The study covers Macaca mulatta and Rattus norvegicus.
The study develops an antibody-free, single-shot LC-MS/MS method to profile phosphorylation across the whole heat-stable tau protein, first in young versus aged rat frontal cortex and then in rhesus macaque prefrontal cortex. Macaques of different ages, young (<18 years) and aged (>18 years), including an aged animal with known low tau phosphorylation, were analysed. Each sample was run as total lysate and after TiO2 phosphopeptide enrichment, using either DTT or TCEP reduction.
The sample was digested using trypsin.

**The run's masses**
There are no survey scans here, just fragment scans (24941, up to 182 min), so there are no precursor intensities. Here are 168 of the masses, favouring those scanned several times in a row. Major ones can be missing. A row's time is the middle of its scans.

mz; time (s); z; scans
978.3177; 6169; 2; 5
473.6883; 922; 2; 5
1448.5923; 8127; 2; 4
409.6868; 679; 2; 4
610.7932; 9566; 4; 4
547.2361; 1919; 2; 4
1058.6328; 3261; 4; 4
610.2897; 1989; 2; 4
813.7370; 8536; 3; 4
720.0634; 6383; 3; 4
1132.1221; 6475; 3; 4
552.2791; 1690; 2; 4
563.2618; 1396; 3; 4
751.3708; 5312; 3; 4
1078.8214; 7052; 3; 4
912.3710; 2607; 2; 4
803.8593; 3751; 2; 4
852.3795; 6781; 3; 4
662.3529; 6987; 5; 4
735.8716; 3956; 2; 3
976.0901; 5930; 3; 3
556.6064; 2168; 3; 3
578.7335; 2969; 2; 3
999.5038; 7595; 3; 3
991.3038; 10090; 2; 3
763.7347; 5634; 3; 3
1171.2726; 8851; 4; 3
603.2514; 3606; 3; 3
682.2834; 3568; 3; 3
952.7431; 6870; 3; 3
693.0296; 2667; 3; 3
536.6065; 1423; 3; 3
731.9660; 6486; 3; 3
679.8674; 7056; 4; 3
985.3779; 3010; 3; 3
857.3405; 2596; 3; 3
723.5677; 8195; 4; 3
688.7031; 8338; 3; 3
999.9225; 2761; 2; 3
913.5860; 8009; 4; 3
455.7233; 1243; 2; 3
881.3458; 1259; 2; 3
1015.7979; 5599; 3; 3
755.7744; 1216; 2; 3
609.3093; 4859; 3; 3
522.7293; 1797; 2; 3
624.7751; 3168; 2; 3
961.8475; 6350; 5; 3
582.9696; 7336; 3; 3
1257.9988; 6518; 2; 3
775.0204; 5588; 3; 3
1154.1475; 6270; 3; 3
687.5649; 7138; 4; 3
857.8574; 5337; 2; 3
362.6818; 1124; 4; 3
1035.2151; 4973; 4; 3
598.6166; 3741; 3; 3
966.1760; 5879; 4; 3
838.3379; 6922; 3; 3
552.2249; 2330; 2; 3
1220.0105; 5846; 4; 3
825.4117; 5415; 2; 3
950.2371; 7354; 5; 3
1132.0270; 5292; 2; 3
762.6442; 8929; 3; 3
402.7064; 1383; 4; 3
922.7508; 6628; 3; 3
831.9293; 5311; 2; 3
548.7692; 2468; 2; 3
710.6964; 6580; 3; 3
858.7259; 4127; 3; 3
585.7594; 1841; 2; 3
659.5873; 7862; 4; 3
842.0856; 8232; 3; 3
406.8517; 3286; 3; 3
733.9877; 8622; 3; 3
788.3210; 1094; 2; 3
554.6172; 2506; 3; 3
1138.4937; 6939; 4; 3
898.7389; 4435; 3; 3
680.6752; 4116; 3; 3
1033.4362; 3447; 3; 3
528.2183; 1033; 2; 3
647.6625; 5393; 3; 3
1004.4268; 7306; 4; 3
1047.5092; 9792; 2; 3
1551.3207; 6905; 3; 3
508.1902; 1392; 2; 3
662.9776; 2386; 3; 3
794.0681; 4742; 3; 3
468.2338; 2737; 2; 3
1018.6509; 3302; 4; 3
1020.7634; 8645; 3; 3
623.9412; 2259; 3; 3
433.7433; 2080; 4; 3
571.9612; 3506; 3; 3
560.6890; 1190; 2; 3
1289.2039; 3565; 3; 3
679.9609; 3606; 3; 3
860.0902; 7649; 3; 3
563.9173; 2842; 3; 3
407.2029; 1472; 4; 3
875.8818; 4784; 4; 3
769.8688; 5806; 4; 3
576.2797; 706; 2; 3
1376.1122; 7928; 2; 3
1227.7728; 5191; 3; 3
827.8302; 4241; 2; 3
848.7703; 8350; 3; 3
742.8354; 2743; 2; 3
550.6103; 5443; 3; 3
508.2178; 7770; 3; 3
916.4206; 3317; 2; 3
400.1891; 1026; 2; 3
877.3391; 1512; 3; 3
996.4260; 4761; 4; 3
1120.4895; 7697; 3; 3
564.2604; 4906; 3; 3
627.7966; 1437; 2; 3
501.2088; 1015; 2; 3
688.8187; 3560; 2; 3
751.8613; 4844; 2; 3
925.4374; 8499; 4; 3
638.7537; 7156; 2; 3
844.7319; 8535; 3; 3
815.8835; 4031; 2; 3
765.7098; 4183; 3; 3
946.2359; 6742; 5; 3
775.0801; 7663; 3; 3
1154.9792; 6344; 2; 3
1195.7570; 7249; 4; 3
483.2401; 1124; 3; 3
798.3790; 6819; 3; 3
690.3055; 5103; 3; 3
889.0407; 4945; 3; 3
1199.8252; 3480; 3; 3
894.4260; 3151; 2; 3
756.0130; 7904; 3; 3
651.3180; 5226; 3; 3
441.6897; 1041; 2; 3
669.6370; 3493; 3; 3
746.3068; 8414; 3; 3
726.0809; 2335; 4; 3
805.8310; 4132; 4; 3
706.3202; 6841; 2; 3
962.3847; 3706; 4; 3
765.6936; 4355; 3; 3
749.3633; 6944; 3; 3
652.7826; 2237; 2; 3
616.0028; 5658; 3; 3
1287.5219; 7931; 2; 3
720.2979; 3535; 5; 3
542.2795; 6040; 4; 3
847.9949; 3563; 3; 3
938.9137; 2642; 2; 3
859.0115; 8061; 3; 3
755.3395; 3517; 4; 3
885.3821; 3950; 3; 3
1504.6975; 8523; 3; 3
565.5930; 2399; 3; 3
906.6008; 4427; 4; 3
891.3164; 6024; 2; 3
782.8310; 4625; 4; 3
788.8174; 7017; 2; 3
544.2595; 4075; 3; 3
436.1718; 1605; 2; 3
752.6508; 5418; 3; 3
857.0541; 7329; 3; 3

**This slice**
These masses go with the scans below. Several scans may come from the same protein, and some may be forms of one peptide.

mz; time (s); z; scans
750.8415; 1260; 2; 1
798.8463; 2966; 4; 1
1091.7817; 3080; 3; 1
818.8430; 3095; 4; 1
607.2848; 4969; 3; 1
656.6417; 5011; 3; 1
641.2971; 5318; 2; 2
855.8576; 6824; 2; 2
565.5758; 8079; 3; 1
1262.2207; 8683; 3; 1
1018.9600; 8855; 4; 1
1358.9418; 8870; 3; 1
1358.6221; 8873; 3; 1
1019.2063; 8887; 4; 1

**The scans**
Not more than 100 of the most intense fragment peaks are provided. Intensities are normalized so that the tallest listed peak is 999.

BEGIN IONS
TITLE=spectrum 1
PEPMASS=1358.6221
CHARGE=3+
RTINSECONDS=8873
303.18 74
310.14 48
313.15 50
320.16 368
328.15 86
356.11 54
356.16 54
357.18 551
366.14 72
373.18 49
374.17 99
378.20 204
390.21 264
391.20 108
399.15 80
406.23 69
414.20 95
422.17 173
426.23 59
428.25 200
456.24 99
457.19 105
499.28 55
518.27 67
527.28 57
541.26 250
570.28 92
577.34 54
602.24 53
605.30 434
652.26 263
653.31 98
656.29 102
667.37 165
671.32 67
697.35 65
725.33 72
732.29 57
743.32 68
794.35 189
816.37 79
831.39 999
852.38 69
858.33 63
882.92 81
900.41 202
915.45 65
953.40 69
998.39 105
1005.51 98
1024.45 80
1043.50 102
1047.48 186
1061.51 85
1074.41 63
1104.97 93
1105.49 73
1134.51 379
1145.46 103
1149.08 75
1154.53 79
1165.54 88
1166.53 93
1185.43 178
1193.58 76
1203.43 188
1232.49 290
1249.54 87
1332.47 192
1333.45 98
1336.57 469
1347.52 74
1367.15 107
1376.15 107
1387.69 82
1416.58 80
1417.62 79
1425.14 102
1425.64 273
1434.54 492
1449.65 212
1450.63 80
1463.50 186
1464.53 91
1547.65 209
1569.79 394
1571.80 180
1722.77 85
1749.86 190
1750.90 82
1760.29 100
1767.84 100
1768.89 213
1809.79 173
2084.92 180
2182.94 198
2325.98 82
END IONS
Interpreted peaks: 303.18 y3; 390.21 y4; 518.27 y5; 605.30 y6; 831.39 y8; 998.39 y9; 1145.46 y10; 1232.49 y11; 1347.52 y12; 1434.54 y13; 1547.65 y14; 357.18 b3; 456.24 b4; 527.28 b5; 1569.79 b14; 373.18 y4-17; 900.41 y9-98; 1047.48 y10-98; 1134.51 y11-98; 1249.54 y12-98; 1336.57 y13-98; 1449.65 y14-98; 725.33 y14-98(2+); 1722.77 y16-98; 1809.79 y17-98; 1760.29 y33-98(2+); 697.35 b7-18; 1749.86 b16-18; 428.25 a4; 499.28 a5; 310.14 int EPT-18; 328.15 int EPT; 399.15 int PEGD; 414.20 int ENVA
Possible sequences:
* IENVATSIFVTHQEPTPEGDSSWLSDSFS[+79.9663]PESQSGAR with an M+1 precursor (very likely)
Source protein: Protein prune homolog 2 (PRUNE2, A0A1D5QMC1)

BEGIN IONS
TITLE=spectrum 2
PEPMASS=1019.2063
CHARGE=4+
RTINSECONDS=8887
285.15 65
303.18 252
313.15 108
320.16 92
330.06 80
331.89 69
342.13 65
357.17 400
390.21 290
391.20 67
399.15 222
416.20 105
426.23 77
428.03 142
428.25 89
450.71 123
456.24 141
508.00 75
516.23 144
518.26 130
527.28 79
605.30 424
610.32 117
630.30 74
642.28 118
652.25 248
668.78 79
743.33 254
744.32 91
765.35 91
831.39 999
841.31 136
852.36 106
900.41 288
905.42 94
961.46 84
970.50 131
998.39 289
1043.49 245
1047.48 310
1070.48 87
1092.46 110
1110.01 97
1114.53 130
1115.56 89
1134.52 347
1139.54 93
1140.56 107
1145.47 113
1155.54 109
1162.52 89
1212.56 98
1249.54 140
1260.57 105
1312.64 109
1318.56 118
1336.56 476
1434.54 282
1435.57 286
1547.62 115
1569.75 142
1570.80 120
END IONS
Interpreted peaks: 303.18 y3; 390.21 y4; 518.26 y5; 605.30 y6; 831.39 y8; 416.20 y8(2+); 998.39 y9; 1145.47 y10; 1434.54 y13; 1547.62 y14; 357.17 b3; 456.24 b4; 527.28 b5; 900.41 y9-98; 450.71 y9-98(2+); 1047.48 y10-98; 1134.52 y11-98; 1249.54 y12-98; 1336.56 y13-98; 668.78 y13-98(2+); 610.32 b6-18; 428.25 a4; 285.15 int NVA; 399.15 int PEGD
Possible sequences:
* IENVATSIFVTHQEPTPEGDSSWLSDSFS[+79.9663]PESQSGAR with an M+1 precursor (very likely)
* IENVATSIFVTHQ[+0.9840]EPTPEGDSSWLSDSFS[+79.9663]PESQSGAR (long shot)
Source protein: Protein prune homolog 2 (PRUNE2, A0A1D5QMC1)

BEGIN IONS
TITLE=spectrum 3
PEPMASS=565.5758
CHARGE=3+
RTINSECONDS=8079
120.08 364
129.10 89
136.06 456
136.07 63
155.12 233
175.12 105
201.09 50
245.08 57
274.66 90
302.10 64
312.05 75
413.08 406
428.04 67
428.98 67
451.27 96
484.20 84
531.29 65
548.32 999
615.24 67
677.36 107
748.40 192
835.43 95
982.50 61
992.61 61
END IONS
Interpreted peaks: 175.12 y1; 451.27 y3; 548.32 y4; 274.66 y4(2+); 677.36 y5; 748.40 y6; 835.43 y7; 982.50 y8; 531.29 y4-17; 484.20 b5-98; 615.24 b6-98; 201.09 int AE; 245.08 int DE; 302.10 int DEG; 120.08 imm(F); 136.07 imm(Y)
Possible sequences:
* S[+79.9663]IDEGMFSAEPYLR (near certain)
Source protein: SH3 and multiple ankyrin repeat domains protein 1 (SHANK1, F7HHF0)

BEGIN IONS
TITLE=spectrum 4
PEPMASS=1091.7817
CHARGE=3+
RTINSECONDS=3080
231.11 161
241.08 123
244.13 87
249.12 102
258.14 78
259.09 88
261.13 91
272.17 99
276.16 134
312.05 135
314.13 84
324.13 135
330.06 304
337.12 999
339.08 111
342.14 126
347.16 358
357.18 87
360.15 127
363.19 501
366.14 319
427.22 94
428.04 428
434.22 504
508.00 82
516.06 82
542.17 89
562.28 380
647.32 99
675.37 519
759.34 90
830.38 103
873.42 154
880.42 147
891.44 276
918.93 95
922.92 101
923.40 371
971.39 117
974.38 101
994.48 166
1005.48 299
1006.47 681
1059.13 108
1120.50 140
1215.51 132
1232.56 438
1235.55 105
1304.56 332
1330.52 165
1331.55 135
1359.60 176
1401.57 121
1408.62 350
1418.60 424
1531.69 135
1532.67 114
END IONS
Interpreted peaks: 276.16 y2; 363.19 y3; 434.22 y4; 562.28 y5; 675.37 y6; 891.44 y8; 1005.48 y9; 1120.50 y10; 1235.55 y11; 360.15 b4; 880.42 b9; 1330.52 b13; 258.14 y2-18; 873.42 y8-18; 1304.56 y12-98; 1418.60 y13-98; 1531.69 y14-98; 922.92 y17-98(2+); 1359.60 y25-98(2+); 342.14 b4-18; 1006.47 b11-98; 1232.56 b13-98; 314.13 int EPS; 357.18 int EIN; 427.22 int PSEI
Possible sequences:
* GSSQPASHKGS[+79.9663]PEPSEINS[+79.9663]DDNTDLQASEK with an M+1 precursor (very likely)
* GSSQPAS[+79.9663]HKGSPEPSEINS[+79.9663]DDNTDLQASEK with an M+1 precursor (long shot)
Source protein: Protein prune homolog 2 (PRUNE2, A0A1D5QMC1)

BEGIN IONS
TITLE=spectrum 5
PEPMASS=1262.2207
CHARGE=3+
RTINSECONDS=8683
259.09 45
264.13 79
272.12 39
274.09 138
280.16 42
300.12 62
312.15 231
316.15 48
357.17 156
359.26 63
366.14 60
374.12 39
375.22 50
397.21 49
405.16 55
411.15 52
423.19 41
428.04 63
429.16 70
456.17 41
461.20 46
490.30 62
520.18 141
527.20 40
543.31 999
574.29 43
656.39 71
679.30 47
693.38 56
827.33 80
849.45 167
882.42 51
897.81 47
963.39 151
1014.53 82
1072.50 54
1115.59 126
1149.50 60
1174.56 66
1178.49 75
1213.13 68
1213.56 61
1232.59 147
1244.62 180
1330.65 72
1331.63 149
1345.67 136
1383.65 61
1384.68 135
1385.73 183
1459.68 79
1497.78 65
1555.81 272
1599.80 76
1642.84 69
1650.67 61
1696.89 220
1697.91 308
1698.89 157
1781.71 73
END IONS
Interpreted peaks: 375.22 y3; 543.31 y5; 656.39 y6; 1014.53 y9; 1115.59 y10; 1244.62 y11; 1345.67 y12; 1555.81 y14; 1642.84 y15; 397.21 int PAVE; 405.16 int PFC[+57.0215]; 520.18 int PFC[+57.0215]D
Possible sequences:
* SNPFC[+57.0215]DNQQSS[+79.9663]PDHWNFSPLTETETQIPAVEK with an M+1 precursor (toss-up)
* S[+79.9663]NPFC[+57.0215]DNQQSSPDHWNFSPLTETETQIPAVEK with an M+1 precursor (long shot)
* SNPFC[+57.0215]DNQQS[+79.9663]SPDHWNFSPLTETETQIPAVEK with an M+1 precursor (long shot)
* SNPFC[+57.0215]DNQQSSPDHWNFS[+79.9663]PLTETETQIPAVEK with an M+1 precursor (long shot)
Source protein: Protein prune homolog 2 (PRUNE2, A0A1D5QMC1), if the peptide is right

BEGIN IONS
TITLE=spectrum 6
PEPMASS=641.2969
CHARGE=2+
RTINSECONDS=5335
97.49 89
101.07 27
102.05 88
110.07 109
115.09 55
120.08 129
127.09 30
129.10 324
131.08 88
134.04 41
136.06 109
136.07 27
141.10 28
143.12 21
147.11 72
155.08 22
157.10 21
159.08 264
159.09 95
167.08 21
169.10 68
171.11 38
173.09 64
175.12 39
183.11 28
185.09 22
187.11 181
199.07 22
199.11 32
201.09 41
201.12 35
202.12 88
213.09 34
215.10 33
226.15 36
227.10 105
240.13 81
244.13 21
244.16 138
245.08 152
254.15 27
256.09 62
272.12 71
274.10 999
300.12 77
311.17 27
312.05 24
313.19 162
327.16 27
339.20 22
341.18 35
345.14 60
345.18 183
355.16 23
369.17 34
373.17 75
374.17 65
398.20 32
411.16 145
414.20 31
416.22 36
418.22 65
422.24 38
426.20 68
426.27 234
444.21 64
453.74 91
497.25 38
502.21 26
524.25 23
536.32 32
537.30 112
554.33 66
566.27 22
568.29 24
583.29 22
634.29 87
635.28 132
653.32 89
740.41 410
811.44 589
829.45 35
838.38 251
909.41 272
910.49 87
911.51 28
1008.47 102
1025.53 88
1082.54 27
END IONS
Interpreted peaks: 147.11 y1; 244.16 y2; 411.16 y3; 524.25 y4; 838.38 y6; 909.41 y7; 159.08 b2; 274.10 b3; 373.17 b4; 444.21 b5; 129.10 y1-18; 226.15 y2-18; 313.19 y3-98; 426.27 y4-98; 554.33 y5-98; 634.29 y5-18; 635.28 y5-17; 740.41 y6-98; 811.44 y7-98; 1025.53 y9-98; 256.09 b3-18; 355.16 b4-18; 426.20 b5-18; 131.08 a2; 345.18 a4; 416.22 a5; 143.12 int VA-28; 171.11 int VA; 187.11 int DV-28; 215.10 int DV; 272.12 int GDV; 101.07 imm(Q); 159.09 imm(W)
Possible sequences:
* TGDVAWQIS[+79.9663]PK (near certain)
Source protein: Protein prune homolog 2 (PRUNE2, A0A1D5QMC1)

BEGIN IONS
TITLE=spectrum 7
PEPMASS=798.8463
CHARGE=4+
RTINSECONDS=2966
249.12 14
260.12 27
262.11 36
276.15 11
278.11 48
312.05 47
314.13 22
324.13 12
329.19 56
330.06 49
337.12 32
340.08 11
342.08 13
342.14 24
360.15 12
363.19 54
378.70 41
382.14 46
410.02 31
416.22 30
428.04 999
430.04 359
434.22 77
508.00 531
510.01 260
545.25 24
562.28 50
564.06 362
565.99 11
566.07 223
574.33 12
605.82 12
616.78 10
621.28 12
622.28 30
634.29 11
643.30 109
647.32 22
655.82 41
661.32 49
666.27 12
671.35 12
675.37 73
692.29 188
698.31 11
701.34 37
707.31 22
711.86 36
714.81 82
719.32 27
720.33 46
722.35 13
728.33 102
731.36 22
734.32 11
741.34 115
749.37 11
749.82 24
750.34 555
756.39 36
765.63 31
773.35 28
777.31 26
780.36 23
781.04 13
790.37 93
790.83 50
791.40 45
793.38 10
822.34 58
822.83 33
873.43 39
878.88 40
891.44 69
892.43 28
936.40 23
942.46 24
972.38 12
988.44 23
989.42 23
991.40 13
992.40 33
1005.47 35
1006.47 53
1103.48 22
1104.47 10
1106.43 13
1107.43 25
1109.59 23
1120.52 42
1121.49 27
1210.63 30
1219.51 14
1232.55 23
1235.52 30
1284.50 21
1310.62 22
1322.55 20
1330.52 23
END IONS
Interpreted peaks: 276.15 y2; 363.19 y3; 434.22 y4; 562.28 y5; 675.37 y6; 891.44 y8; 1005.47 y9; 1120.52 y10; 1235.52 y11; 1322.55 y12; 360.15 b4; 1104.47 b11; 1330.52 b13; 822.34 b16(2+); 878.88 b17(2+); 416.22 y4-18; 545.25 y5-17; 873.43 y8-18; 988.44 y9-17; 1103.48 y10-17; 342.14 b4-18; 734.32 b8-18; 1006.47 b11-98; 1232.55 b13-98; 616.78 b13-98(2+); 773.35 b16-98(2+)
Possible sequences:
* GSSQPASHKGS[+79.9663]PEPSEINSDDNTDLQASEK (likely)
* GSSQPAS[+79.9663]HKGSPEPSEINSDDNTDLQASEK (long shot)
Source protein: Protein prune homolog 2 (PRUNE2, A0A1D5QMC1)

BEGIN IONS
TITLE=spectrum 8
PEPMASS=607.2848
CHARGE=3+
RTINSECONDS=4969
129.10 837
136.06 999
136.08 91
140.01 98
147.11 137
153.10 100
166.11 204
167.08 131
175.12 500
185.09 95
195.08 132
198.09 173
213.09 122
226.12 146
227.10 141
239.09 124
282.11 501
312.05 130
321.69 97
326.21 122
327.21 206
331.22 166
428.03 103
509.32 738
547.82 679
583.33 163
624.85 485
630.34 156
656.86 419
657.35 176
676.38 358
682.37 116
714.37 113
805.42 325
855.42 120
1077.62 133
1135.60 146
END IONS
Interpreted peaks: 175.12 y1; 331.22 y2; 166.11 y2(2+); 321.69 y5(2+); 547.82 y9(2+); 583.33 y10(2+); 656.86 y11(2+); 714.37 y12(2+); 624.85 y11-64(2+); 682.37 y12-64(2+); 198.09 b3-98
Possible sequences:
* GAS[+79.9663]PDM[+15.9949]APILEPVDRR (near certain)
Source protein: Protein prune homolog 2 (PRUNE2, A0A1D5QMC1)

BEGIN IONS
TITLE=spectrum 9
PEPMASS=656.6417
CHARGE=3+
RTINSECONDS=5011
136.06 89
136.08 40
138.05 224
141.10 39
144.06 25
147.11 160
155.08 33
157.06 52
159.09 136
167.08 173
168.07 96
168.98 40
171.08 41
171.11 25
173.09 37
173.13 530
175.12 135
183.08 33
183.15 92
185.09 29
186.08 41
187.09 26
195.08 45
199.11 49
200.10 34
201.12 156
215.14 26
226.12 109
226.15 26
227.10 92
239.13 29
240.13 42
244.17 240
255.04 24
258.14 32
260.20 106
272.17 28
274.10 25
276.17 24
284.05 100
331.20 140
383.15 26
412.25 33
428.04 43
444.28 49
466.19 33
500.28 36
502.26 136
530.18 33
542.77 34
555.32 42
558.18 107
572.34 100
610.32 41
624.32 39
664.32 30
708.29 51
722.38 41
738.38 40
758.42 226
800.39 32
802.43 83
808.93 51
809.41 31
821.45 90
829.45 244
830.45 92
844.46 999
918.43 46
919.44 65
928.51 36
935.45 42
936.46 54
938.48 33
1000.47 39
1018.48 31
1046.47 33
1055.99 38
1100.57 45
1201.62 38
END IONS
Interpreted peaks: 147.11 y1; 244.17 y2; 331.20 y3; 444.28 y4; 572.34 y5; 758.42 y6; 829.45 y7; 928.51 y8; 1100.57 y10; 1201.62 y11; 808.93 y15(2+); 255.04 b2; 226.15 y2-18; 555.32 y5-17; 800.39 y15-17(2+); 157.06 b2-98; 383.15 b4-98; 274.10 int TGD; 159.09 imm(W)
Possible sequences:
* SS[+79.9663]PETGKTGDVAWQISPK (likely)
* S[+79.9663]SPETGKTGDVAWQISPK (long shot)
Source protein: Protein prune homolog 2 (PRUNE2, A0A1D5QMC1)

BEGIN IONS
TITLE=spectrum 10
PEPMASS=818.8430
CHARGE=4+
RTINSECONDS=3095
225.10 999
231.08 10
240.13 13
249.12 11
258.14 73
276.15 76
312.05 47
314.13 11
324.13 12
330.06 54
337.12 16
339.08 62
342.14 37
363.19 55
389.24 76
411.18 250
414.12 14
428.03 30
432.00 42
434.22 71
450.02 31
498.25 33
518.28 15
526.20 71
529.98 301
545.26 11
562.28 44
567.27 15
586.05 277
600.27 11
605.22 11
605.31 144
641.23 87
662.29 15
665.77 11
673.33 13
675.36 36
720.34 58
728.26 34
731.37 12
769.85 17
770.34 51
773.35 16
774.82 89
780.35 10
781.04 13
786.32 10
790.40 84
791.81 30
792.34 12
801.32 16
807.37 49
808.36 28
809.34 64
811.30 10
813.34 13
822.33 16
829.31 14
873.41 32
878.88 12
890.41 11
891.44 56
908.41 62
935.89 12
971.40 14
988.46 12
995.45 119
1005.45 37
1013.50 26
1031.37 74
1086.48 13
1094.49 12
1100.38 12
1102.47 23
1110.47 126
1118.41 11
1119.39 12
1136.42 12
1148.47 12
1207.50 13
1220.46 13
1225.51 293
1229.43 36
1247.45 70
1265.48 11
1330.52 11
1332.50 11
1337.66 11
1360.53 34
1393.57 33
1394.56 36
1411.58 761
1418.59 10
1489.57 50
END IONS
Interpreted peaks: 276.15 y2; 363.19 y3; 434.22 y4; 562.28 y5; 675.36 y6; 790.40 y7; 891.44 y8; 1330.52 b13; 665.77 b13(2+); 822.33 b16(2+); 878.88 b17(2+); 935.89 b18(2+); 258.14 y2-18; 545.26 y5-17; 988.46 y9-17; 1418.59 y13-98; 342.14 b4-18; 773.35 b16-98(2+); 813.34 b16-18(2+)
Possible sequences:
* GSSQPASHKGS[+79.9663]PEPSEINS[+79.9663]DDNTDLQASEK (toss-up)
* GSSQPASHKGS[+79.9663]PEPSEINSDDNT[+79.9663]DLQASEK (long shot)
* GSS[+79.9663]QPASHKGSPEPSEINS[+79.9663]DDNTDLQASEK (long shot)
* GSSQPAS[+79.9663]HKGSPEPSEINS[+79.9663]DDNTDLQASEK (long shot)
Source protein: Protein prune homolog 2 (PRUNE2, A0A1D5QMC1), if the peptide is right
Probable co-eluting peptide: SHWDDSTSDSELEK (2+, m/z 818.34): 225.10 b2; 389.24 y3; 411.18 b3; 518.28 y4; 526.20 b4; 605.31 y5; 641.23 b5; 720.34 y6; 728.26 b6; 807.37 y7; 829.31 b7; 908.41 y8; 995.45 y9; 1031.37 b9; 1110.47 y10; 1360.53 b12; 1411.58 y12; 1489.57 b13

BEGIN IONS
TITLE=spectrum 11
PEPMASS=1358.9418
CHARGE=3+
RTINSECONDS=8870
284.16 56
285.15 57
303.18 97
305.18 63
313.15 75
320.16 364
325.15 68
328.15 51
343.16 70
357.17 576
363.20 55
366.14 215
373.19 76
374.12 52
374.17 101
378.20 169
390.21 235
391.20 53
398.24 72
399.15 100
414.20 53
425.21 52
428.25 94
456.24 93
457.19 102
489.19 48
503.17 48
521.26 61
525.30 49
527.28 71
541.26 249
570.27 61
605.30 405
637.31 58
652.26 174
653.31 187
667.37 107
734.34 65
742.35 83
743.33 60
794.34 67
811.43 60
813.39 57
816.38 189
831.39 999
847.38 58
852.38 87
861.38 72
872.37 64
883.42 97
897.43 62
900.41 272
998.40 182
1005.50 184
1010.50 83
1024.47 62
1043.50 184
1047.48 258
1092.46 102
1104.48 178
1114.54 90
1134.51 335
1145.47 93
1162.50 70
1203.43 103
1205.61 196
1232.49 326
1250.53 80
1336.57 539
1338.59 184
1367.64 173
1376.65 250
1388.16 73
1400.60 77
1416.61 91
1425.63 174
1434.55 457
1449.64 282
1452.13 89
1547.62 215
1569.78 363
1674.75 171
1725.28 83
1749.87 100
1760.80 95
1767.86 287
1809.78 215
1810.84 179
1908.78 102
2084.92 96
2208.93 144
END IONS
Interpreted peaks: 303.18 y3; 390.21 y4; 605.30 y6; 734.34 y7; 831.39 y8; 998.40 y9; 1232.49 y11; 1434.55 y13; 1547.62 y14; 357.17 b3; 456.24 b4; 527.28 b5; 1569.78 b14; 900.41 y9-98; 1047.48 y10-98; 1134.51 y11-98; 1336.57 y13-98; 1809.78 y17-98; 1104.48 y21-98(2+); 1400.60 y26-98(2+); 1749.87 b16-18; 428.25 a4; 285.15 int NVA; 325.15 int ENV-18; 328.15 int EPT; 343.16 int ENV; 399.15 int PEGD; 414.20 int ENVA
Possible sequences:
* IENVATSIFVTHQEPTPEGDSSWLSDSFS[+79.9663]PESQSGAR with an M+2 precursor (very likely)
Source protein: Protein prune homolog 2 (PRUNE2, A0A1D5QMC1)

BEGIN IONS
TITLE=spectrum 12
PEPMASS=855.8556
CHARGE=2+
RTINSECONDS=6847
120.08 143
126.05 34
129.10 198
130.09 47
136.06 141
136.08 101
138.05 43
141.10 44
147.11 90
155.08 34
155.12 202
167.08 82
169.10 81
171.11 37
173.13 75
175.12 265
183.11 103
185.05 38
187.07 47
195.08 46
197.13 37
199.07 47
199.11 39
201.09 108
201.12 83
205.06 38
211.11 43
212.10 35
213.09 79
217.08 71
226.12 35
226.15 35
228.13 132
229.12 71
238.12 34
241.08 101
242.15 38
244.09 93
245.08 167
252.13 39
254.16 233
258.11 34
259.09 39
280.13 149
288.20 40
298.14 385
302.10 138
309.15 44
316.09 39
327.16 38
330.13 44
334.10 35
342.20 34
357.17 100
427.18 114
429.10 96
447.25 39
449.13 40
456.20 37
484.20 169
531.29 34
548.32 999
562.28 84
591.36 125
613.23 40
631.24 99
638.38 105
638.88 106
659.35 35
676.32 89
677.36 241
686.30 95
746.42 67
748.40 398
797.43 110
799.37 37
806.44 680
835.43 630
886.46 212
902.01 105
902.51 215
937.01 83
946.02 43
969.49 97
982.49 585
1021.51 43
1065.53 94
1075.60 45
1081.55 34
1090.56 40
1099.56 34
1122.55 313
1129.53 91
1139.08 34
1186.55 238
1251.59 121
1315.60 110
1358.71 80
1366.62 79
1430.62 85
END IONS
Against scan 3, the neutral mass is about 15.99 Da heavier. Recurring here: scan 3's y1, y4, y5, y6, y7 and y8.
Interpreted peaks: 175.12 y1; 288.20 y2; 548.32 y4; 677.36 y5; 748.40 y6; 835.43 y7; 982.49 y8; 1129.53 y9; 1186.55 y10; 1315.60 y11; 1430.62 y12; 531.29 y4-17; 659.35 y5-18; 1065.53 y9-64; 1122.55 y10-64; 1251.59 y11-64; 1366.62 y12-64; 183.11 b2-98; 298.14 b3-98; 427.18 b4-98; 484.20 b5-98; 631.24 b6-98; 187.07 int EG; 201.09 int AE; 201.12 int ID-28; 205.06 int GM[+15.9949]; 217.08 int DE-28; 229.12 int ID; 245.08 int DE; 302.10 int DEG; 316.09 int EGM[+15.9949]-18; 334.10 int EGM[+15.9949]; 449.13 int DEGM[+15.9949]; 120.08 imm(F); 136.08 imm(Y)
Possible sequences:
* S[+79.9663]IDEGM[+15.9949]FSAEPYLR (near certain)
Source protein: SH3 and multiple ankyrin repeat domains protein 1 (SHANK1, F7HHF0)

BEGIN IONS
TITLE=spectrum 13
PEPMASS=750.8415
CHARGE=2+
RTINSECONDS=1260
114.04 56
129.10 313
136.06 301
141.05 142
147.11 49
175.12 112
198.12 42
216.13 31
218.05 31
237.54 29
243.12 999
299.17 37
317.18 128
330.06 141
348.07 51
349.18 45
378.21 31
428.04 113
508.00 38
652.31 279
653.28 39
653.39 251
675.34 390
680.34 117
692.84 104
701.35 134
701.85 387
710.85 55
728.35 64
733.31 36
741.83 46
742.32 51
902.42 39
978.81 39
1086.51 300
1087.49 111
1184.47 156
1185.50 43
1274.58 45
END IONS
Interpreted peaks: 175.12 y1; 349.18 y3; 675.34 y6; 216.13 b2; 317.18 b3; 902.42 y9-98; 1086.51 y11-98; 1274.58 y13-98; 198.12 b2-18; 299.17 b3-18; 728.35 b8-98; 701.85 p-98(2+); 741.83 p-18(2+); 742.32 p-17(2+)
Possible sequences:
* KSTPSTGS[+79.9663]PTQSSR (very likely)
* KSTPST[+79.9663]GSPTQSSR (long shot)
Source protein: Protein turtle homolog B (IGSF9B, A0A5F7ZRD1)

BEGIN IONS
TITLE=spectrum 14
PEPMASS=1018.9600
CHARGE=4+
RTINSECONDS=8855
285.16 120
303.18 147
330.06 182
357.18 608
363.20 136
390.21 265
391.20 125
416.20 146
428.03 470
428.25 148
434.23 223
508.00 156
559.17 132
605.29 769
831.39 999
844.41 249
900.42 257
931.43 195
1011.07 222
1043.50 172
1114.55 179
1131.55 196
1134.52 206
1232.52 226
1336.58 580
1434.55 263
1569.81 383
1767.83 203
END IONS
Interpreted peaks: 303.18 y3; 390.21 y4; 605.29 y6; 831.39 y8; 416.20 y8(2+); 1434.55 y13; 357.18 b3; 900.42 y9-98; 1134.52 y11-98; 1336.58 y13-98; 285.16 int NVA
Possible sequences:
* IENVATSIFVTHQEPTPEGDSSWLSDSFS[+79.9663]PESQSGAR (very likely)
Source protein: Protein prune homolog 2 (PRUNE2, A0A1D5QMC1)

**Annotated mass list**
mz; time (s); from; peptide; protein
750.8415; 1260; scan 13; KSTPSTGS[+79.9663]PTQSSR (site uncertain); IGSF9B
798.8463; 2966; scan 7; GSSQPASHKGS[+79.9663]PEPSEINSDDNTDLQASEK (site uncertain); PRUNE2
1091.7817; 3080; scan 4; GSSQPASHKGS[+79.9663]PEPSEINS[+79.9663]DDNTDLQASEK with an M+1 precursor (site uncertain); PRUNE2
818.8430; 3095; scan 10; GSSQPASHKGS[+79.9663]PEPSEINS[+79.9663]DDNTDLQASEK (only a guess); PRUNE2, if the peptide is right
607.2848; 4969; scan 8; GAS[+79.9663]PDM[+15.9949]APILEPVDRR; PRUNE2
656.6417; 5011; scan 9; SS[+79.9663]PETGKTGDVAWQISPK (site uncertain); PRUNE2
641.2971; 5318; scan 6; TGDVAWQIS[+79.9663]PK; PRUNE2
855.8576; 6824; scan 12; S[+79.9663]IDEGM[+15.9949]FSAEPYLR; SHANK1
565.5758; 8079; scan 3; S[+79.9663]IDEGMFSAEPYLR; SHANK1
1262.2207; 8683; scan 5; SNPFC[+57.0215]DNQQSS[+79.9663]PDHWNFSPLTETETQIPAVEK with an M+1 precursor (only a guess); PRUNE2, if the peptide is right
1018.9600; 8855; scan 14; IENVATSIFVTHQEPTPEGDSSWLSDSFS[+79.9663]PESQSGAR; PRUNE2
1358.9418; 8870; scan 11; IENVATSIFVTHQEPTPEGDSSWLSDSFS[+79.9663]PESQSGAR with an M+2 precursor; PRUNE2
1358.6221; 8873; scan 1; IENVATSIFVTHQEPTPEGDSSWLSDSFS[+79.9663]PESQSGAR with an M+1 precursor; PRUNE2
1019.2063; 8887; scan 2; IENVATSIFVTHQEPTPEGDSSWLSDSFS[+79.9663]PESQSGAR with an M+1 precursor; PRUNE2

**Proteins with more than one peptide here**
- Scans 1, 2, 4, 6, 7, 8, 9, 11 and 14: 5 peptides of Protein prune homolog 2 (PRUNE2, A0A1D5QMC1). These scans cover residues 1787-1804, 2177-2222 and 2226-2262 of its 3119 residues. Scans 5 and 10 may belong here too.